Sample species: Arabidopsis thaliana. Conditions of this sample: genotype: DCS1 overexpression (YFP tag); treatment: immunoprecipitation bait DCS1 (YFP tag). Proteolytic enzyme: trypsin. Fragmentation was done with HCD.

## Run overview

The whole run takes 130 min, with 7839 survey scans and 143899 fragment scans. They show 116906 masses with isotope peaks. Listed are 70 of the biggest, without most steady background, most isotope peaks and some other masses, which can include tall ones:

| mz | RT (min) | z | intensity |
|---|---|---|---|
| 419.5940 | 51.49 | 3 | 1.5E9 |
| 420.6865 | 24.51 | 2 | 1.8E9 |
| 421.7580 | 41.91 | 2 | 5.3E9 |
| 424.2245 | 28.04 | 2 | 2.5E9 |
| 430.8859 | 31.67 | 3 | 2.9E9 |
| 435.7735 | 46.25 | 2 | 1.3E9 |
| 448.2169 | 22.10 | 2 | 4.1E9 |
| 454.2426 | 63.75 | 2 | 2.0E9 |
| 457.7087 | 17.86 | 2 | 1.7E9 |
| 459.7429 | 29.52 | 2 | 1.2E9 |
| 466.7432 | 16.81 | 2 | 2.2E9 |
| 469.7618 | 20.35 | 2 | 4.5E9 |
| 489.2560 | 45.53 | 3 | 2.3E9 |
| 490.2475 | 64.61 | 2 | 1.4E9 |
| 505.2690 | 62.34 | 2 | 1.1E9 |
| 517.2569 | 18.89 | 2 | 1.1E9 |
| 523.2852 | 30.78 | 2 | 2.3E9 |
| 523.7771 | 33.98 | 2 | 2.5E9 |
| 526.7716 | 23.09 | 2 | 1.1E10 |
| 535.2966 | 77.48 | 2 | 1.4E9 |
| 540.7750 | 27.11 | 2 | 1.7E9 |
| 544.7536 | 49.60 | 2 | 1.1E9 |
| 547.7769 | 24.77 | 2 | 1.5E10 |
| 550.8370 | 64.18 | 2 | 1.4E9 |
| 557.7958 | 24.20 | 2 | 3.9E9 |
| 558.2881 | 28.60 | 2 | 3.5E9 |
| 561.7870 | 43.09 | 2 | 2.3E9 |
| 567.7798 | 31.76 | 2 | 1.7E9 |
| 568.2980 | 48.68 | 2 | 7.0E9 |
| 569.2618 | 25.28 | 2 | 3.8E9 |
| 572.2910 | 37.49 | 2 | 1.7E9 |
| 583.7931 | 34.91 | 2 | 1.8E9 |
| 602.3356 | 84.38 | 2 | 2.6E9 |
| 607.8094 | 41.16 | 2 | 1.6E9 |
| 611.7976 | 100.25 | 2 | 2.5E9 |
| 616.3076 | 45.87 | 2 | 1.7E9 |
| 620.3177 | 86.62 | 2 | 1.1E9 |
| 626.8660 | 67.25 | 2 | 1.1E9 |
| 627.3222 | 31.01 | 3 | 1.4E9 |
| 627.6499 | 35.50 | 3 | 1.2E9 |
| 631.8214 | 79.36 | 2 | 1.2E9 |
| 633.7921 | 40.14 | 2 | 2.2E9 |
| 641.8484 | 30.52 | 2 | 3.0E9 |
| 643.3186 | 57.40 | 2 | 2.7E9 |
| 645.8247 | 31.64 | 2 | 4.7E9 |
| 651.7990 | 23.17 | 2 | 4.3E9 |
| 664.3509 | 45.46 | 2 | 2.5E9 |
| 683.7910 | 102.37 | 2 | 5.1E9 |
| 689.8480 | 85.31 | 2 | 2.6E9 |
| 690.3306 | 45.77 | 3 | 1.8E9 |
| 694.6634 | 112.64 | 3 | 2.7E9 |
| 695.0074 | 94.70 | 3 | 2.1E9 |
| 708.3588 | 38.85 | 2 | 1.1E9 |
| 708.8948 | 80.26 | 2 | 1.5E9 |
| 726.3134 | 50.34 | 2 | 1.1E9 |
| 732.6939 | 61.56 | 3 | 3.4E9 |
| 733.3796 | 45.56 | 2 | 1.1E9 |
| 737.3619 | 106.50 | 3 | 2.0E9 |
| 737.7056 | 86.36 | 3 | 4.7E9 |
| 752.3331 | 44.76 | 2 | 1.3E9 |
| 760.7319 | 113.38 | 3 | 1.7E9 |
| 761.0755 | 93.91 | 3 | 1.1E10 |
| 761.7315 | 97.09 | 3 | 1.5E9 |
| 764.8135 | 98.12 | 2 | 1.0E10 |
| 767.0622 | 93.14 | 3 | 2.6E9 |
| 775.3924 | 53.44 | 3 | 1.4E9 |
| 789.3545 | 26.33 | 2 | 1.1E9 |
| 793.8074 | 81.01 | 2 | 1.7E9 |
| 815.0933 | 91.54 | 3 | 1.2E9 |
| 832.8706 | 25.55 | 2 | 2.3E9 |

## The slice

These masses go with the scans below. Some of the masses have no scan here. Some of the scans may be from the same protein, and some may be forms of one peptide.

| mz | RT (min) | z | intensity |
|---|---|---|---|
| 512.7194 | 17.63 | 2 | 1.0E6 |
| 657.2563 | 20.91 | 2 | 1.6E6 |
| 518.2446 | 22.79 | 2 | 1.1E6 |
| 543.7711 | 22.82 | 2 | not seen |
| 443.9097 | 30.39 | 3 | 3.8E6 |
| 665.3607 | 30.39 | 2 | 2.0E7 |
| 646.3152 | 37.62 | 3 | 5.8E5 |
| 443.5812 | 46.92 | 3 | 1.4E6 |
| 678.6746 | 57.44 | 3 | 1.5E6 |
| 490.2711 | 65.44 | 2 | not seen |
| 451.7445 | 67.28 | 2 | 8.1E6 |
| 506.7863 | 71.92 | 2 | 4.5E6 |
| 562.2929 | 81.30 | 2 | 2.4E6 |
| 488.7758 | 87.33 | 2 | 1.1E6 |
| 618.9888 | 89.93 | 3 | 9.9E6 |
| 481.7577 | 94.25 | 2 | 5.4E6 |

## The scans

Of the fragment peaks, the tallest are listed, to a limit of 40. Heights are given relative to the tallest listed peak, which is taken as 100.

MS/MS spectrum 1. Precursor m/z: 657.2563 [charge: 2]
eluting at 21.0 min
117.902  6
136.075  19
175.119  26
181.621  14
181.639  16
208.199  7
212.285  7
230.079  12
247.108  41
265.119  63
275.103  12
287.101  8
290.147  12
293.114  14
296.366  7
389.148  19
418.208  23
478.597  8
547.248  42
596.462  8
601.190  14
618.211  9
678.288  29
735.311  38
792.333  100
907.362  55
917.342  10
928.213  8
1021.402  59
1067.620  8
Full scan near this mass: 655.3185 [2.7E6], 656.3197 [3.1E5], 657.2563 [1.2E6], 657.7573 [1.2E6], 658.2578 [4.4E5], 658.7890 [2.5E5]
First choice: EYNDGGMEQDR
Chance of being right: 99%
From: hypothetical protein (AT9943_LOCUS1748, A0A7G2DUN1)
Fragment annotation: {"136.08": "imm Y", "175.12": "y1", "230.08": "int(ND)", "265.12": "a2", "275.10": "b2-H2O", "287.10": "int(NDG)", "290.15": "y2", "293.11": "b2", "389.15": "b3-H2O", "418.21": "y3", "547.25": "y4", "618.21": "b6-H2O", "678.29": "y5", "735.31": "y6", "792.33": "y7", "907.36": "y8", "1021.40": "y9"}

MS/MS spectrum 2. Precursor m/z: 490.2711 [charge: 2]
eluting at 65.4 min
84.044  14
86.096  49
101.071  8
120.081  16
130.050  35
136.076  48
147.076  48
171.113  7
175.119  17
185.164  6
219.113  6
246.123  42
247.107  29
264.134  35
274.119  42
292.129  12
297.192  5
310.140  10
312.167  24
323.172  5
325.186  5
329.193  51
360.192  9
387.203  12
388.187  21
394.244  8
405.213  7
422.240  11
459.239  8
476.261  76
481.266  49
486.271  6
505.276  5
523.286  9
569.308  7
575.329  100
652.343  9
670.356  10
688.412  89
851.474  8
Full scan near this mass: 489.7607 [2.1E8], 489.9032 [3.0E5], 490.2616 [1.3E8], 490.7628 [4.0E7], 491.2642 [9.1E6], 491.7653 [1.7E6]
First choice: QYIVFPGR
Chance of being right: 99%
From: Large ribosomal subunit protein bL21c (RPL21, P51412)
Fragment annotation: {"84.04": "imm Q-NH3", "86.10": "imm L/I", "101.07": "a1", "120.08": "imm F", "136.08": "imm Y", "175.12": "y1", "264.13": "a2", "274.12": "b2-H2O", "292.13": "b2", "312.17": "y3-NH3", "329.19": "y3", "387.20": "b3-H2O", "388.19": "b3-NH3", "405.21": "b3", "459.24": "y4-NH3", "476.26": "y4", "481.27": "precursor-H2O(2+)", "486.27": "b4-H2O", "575.33": "y5", "688.41": "y6", "851.47": "y7"}

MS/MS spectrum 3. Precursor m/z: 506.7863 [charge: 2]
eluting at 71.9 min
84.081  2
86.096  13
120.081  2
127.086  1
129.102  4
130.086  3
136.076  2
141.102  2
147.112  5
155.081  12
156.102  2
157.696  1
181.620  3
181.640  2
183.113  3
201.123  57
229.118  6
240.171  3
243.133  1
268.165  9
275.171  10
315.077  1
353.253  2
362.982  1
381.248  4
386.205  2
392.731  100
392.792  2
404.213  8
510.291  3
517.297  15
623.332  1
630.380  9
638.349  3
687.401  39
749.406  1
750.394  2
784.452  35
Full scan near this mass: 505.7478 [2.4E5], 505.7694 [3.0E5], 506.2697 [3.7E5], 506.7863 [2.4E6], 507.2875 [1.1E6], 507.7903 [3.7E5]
First choice: DLPGIIEGAK
Chance of being right: 99%
From: Developmentally-regulated G-protein 3 (DRG3, Q9SVA6)
Fragment annotation: {"84.08": "imm K-NH3", "86.10": "imm L/I", "127.09": "int(PG-CO)", "129.10": "y1-H2O", "130.09": "y1-NH3", "147.11": "y1", "155.08": "int(PG)", "201.12": "a2", "229.12": "b2", "243.13": "int(IE)", "268.17": "int(LPG)", "275.17": "y3", "381.25": "int(LPGI)", "386.21": "y4-H2O", "392.73": "y8(2+)", "404.21": "y4", "510.29": "int(PGIIE)", "517.30": "y5", "630.38": "y6", "687.40": "y7", "784.45": "y8"}

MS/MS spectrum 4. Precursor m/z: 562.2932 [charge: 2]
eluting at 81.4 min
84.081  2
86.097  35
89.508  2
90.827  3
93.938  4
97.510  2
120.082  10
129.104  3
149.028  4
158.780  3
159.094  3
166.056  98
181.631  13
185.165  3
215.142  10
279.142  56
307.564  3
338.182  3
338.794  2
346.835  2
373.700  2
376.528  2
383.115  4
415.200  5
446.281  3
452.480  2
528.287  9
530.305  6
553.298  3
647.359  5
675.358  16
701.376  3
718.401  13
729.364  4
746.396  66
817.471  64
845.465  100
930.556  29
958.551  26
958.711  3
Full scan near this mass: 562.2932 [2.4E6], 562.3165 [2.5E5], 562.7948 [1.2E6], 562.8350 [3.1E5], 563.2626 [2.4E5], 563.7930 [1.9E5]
First choice: REEIFAVIM[Oxidation]
Chance of being right: 99%
From: Large ribosomal subunit protein bL21c (RPL21, P51412)
Fragment annotation: {"86.10": "imm L/I", "120.08": "imm F", "166.06": "y1", "215.14": "y2-CH4SO", "279.14": "y2", "338.18": "b5(2+)", "373.70": "b6(2+)", "415.20": "b3", "528.29": "b4", "530.31": "precursor-CH4SO(2+)", "553.30": "precursor-H2O(2+)", "647.36": "a5", "675.36": "b5", "718.40": "a6", "729.36": "b6-NH3", "746.40": "b6", "817.47": "a7", "845.47": "b7", "930.56": "a8", "958.55": "b8"}

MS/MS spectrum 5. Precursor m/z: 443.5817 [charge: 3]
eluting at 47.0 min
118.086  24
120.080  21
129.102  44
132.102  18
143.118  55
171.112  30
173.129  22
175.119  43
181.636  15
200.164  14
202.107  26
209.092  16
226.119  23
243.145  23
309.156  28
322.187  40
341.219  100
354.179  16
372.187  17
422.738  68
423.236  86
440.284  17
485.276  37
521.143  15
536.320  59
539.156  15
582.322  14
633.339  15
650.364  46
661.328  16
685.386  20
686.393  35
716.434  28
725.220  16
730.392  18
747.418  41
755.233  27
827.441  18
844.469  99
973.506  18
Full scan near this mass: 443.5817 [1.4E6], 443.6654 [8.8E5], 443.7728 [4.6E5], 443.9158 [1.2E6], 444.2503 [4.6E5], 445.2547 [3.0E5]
First choice: LNKEPPNLTFR
Chance of being right: 99%
From: Developmentally-regulated G-protein 3 (DRG3, Q9SVA6)
Fragment annotation: {"120.08": "imm F", "175.12": "y1", "243.15": "int(NK)", "309.16": "int(PPN)", "322.19": "y2", "354.18": "int(NKE-H2O)", "372.19": "int(NKE)", "422.74": "y7(2+)", "423.24": "y3", "485.28": "b4", "536.32": "y4", "582.32": "b5", "633.34": "y5-NH3", "650.36": "y5", "730.39": "y6-NH3", "747.42": "y6", "827.44": "y7-NH3", "844.47": "y7", "973.51": "y8"}

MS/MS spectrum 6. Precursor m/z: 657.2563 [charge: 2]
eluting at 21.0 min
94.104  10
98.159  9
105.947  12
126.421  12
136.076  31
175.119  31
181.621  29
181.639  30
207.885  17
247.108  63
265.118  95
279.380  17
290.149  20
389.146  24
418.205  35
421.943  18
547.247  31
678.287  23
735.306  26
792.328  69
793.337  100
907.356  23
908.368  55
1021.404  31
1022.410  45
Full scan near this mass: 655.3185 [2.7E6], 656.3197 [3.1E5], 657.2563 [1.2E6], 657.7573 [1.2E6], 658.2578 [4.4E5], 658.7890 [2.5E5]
Same precursor as scan 1 and at about the same time. Shared peaks include scan 1's y2, y3, y4, y5, y6, y7, y8 and y9.
First choice: EYNDGGMEQDR
Chance of being right: 99%
From: hypothetical protein (AT9943_LOCUS1748, A0A7G2DUN1)
Fragment annotation: {"136.08": "imm Y", "175.12": "y1", "265.12": "a2", "290.15": "y2", "389.15": "b3-H2O", "418.21": "y3", "547.25": "y4", "678.29": "y5", "735.31": "y6", "792.33": "y7", "907.36": "y8", "1021.40": "y9"}

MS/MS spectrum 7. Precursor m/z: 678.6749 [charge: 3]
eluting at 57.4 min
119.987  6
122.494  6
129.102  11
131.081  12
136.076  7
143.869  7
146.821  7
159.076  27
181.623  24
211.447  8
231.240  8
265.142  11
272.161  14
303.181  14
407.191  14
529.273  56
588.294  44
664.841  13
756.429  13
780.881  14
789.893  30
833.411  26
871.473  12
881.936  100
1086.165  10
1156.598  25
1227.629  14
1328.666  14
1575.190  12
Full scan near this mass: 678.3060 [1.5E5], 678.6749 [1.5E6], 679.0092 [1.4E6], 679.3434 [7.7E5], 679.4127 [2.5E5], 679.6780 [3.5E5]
First choice: SALPSSYTAGEVDKVPEQR
Chance of being right: 99%
From: Syntaxin-22 (SYP22, P93654)
Fragment annotation: {"131.08": "a2", "136.08": "imm Y", "159.08": "b2", "265.14": "y4(2+)", "272.16": "b3", "303.18": "y2", "529.27": "y4", "588.29": "y16(3+)", "664.84": "y12(2+)", "756.43": "y6", "780.88": "y14-H2O(2+)", "789.89": "y14(2+)", "833.41": "y15(2+)", "871.47": "y7", "881.94": "y16(2+)", "1156.60": "y10", "1227.63": "y11", "1328.67": "y12"}

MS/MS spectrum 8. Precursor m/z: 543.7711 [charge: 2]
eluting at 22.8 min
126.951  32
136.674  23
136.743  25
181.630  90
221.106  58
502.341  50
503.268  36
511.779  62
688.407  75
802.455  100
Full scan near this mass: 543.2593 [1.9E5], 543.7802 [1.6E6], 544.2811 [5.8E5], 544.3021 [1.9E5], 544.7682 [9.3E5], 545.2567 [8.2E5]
First choice: M[Oxidation]HNADITLR
Chance of being right: 90%
From: Developmentally-regulated G-protein 3 (DRG3, Q9SVA6)
Fragment annotation: {"502.34": "y4", "688.41": "y6", "802.46": "y7"}

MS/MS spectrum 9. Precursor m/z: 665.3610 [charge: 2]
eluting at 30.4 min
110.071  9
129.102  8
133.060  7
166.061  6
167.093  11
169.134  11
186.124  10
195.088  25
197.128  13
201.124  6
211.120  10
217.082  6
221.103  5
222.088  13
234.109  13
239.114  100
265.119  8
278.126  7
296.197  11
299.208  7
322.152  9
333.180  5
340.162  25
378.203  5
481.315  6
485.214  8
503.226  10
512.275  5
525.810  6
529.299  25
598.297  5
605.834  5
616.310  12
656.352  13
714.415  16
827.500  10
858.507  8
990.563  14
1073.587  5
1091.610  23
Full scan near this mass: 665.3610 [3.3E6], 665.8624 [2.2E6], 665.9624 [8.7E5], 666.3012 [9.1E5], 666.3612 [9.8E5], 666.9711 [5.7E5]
First choice: THTYIGKPVVTN
Chance of being right: 99%
From: Large ribosomal subunit protein bL21c (RPL21, P51412)
Fragment annotation: {"110.07": "imm H", "133.06": "y1", "169.13": "int(PV-CO)", "186.12": "int(GK)", "197.13": "int(PV)", "201.12": "int(VT)", "211.12": "a2", "217.08": "y2-NH3", "221.10": "b2-H2O", "234.11": "y2", "239.11": "b2", "265.12": "int(TY)", "296.20": "int(PVV)", "299.21": "int(IGK)", "322.15": "b3-H2O", "333.18": "y3", "340.16": "b3", "378.20": "int(TYI)", "485.21": "b4-H2O", "503.23": "b4", "512.28": "y5-NH3", "529.30": "y5", "598.30": "b5-H2O", "605.83": "y11-H2O(2+)", "616.31": "b5", "656.35": "precursor-H2O(2+)", "714.42": "y7", "827.50": "y8", "990.56": "y9", "1091.61": "y10"}

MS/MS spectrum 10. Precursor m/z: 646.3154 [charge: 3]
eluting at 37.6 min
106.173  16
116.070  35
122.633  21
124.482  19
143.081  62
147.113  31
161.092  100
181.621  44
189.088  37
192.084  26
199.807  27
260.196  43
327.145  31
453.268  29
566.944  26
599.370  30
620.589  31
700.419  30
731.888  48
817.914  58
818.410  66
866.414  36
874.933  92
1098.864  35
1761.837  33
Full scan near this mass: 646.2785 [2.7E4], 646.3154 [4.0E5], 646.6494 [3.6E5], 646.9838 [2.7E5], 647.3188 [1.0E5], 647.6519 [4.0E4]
First choice: STNGDSTSTEKETPIELK
Chance of being right: 90%
From: 3-hydroxyacyl-[acyl-carrier-protein] dehydratase (At2g22230, Q9SIE3)
Fragment annotation: {"147.11": "y1", "161.09": "a2", "189.09": "b2", "260.20": "y2", "453.27": "int(PIEL)", "599.37": "y5", "700.42": "y6", "731.89": "y13(2+)", "817.91": "y15(2+)", "818.41": "y15(2+) isotope", "866.41": "y16-NH3(2+)", "874.93": "y16(2+)"}

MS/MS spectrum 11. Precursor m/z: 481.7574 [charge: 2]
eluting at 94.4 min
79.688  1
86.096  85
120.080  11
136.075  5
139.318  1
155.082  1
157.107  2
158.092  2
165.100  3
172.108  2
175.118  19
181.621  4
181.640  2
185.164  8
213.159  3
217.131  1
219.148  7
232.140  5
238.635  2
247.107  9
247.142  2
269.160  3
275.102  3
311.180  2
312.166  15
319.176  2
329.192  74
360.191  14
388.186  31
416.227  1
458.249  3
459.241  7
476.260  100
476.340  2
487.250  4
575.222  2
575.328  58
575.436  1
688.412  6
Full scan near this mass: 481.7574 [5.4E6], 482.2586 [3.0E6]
Against scan 2, this peptide measures about 17.03 Da lighter. The peaks in common include that scan's y1, y3, y4, y5 and y6. Shifted by that mass: that scan's b2 to 275.10, b3 to 388.19.
First choice: [Gln->pyro-Glu]-QYIVFPGR
Chance of being right: 99%
From: Large ribosomal subunit protein bL21c (RPL21, P51412)
Fragment annotation: {"86.10": "imm L/I", "120.08": "imm F", "136.08": "imm Y", "155.08": "int(PG)", "157.11": "y1-H2O", "158.09": "y1-NH3", "175.12": "y1", "185.16": "int(IV-CO)", "213.16": "int(IV)", "219.15": "int(VF-CO)", "232.14": "y2", "238.64": "y4(2+)", "247.11": "a2", "247.14": "int(VF)", "275.10": "b2", "311.18": "y3-H2O", "312.17": "y3-NH3", "329.19": "y3", "360.19": "a3", "388.19": "b3", "458.25": "y4-H2O", "476.26": "y4", "487.25": "b4", "575.33": "y5", "688.41": "y6"}

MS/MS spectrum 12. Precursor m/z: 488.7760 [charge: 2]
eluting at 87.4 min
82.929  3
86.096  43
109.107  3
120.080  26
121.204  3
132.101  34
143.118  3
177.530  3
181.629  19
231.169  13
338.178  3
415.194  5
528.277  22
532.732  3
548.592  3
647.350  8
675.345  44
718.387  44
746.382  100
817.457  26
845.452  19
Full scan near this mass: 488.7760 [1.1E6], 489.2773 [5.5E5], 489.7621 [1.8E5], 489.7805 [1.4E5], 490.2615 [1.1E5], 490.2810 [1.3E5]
Against scan 4, this peptide measures about 147.03 Da lighter. The peaks in common include scan 4's b3, b4, b5, b5(2+), b6 and b7.
First choice: REEIFAVI
Chance of being right: 99%
From: Large ribosomal subunit protein bL21c (RPL21, P51412)
Fragment annotation: {"86.10": "imm L/I", "120.08": "imm F", "132.10": "y1", "231.17": "y2", "338.18": "b5(2+)", "415.19": "b3", "528.28": "b4", "647.35": "a5", "675.35": "b5", "718.39": "a6", "746.38": "b6", "817.46": "a7", "845.45": "b7"}

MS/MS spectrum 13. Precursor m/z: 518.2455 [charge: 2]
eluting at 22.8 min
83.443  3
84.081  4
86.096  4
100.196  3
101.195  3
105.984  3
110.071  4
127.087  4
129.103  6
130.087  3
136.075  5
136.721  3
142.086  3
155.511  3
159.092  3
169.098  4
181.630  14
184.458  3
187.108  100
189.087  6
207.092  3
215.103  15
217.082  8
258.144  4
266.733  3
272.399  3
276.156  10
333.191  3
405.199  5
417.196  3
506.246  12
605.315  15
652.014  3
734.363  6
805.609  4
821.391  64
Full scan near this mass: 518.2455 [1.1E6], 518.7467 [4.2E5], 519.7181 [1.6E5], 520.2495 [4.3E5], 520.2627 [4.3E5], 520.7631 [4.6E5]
First choice: DVSEVTEEK
Chance of being right: 99%
From: Large ribosomal subunit protein bL21c (RPL21, P51412)
Fragment annotation: {"84.08": "imm K-NH3", "129.10": "y1-H2O", "130.09": "y1-NH3", "187.11": "a2", "189.09": "int(SE-CO)", "215.10": "b2", "217.08": "int(SE)", "258.14": "y2-H2O", "276.16": "y2", "405.20": "y3", "417.20": "int(SEVT)", "506.25": "y4", "605.32": "y5", "734.36": "y6", "821.39": "y7"}

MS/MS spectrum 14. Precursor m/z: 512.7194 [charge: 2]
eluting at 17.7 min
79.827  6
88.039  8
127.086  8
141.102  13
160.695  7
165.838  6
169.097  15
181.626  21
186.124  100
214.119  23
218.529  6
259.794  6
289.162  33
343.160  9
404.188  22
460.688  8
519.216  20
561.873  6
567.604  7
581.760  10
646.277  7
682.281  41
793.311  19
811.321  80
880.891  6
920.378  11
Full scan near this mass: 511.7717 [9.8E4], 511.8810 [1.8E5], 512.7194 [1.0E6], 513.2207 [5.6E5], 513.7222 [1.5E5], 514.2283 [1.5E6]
First choice: NVEYDDGGR
Chance of being right: 99%
From: hypothetical protein (AT9943_LOCUS1748, A0A7G2DUN1)
Fragment annotation: {"88.04": "imm D", "186.12": "a2", "214.12": "b2", "289.16": "y3", "343.16": "b3", "404.19": "y4", "519.22": "y5", "682.28": "y6", "793.31": "b7", "811.32": "y7"}

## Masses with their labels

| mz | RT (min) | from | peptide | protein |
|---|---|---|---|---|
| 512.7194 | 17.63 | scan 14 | NVEYDDGGR | hypothetical protein (A0A7G2DUN1) |
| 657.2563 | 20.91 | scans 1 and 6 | EYNDGGMEQDR | hypothetical protein (A0A7G2DUN1) |
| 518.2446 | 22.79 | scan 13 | DVSEVTEEK | RPL21 |
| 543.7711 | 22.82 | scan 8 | M[Oxidation]HNADITLR | DRG3 |
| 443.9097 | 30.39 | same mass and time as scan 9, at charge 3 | THTYIGKPVVTN | RPL21 |
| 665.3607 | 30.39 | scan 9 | THTYIGKPVVTN | RPL21 |
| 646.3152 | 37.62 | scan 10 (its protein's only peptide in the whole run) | STNGDSTSTEKETPIELK | 3-hydroxyacyl-[acyl-carrier-protein] dehydratase (Q9SIE3) (rests on one peptide) |
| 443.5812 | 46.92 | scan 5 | LNKEPPNLTFR | DRG3 |
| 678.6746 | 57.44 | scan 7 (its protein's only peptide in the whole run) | SALPSSYTAGEVDKVPEQR | SYP22 (rests on one peptide) |
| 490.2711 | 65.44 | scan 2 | QYIVFPGR | RPL21 |
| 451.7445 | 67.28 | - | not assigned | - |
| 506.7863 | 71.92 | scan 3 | DLPGIIEGAK | DRG3 |
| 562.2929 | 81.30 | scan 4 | REEIFAVIM[Oxidation] | RPL21 |
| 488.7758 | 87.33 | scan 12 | REEIFAVI | RPL21 |
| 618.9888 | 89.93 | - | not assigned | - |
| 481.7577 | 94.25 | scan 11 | [Gln->pyro-Glu]-QYIVFPGR | RPL21 |

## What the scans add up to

- Scans 1, 6 and 14: 2 peptides of hypothetical protein (AT9943_LOCUS1748, A0A7G2DUN1). These scans cover residues 123-131 and 165-175 of its 787 residues.
- Scans 2, 4, 9, 11, 12 and 13: 5 peptides of Large ribosomal subunit protein bL21c (RPL21, P51412). These scans cover residues 86-94, 97-105, 110-117 and 145-156 of its 220 residues.
- Scans 3, 5 and 8: 3 peptides of Developmentally-regulated G-protein 3 (DRG3, Q9SVA6). These scans cover residues 118-127, 173-183 and 215-223 of its 369 residues.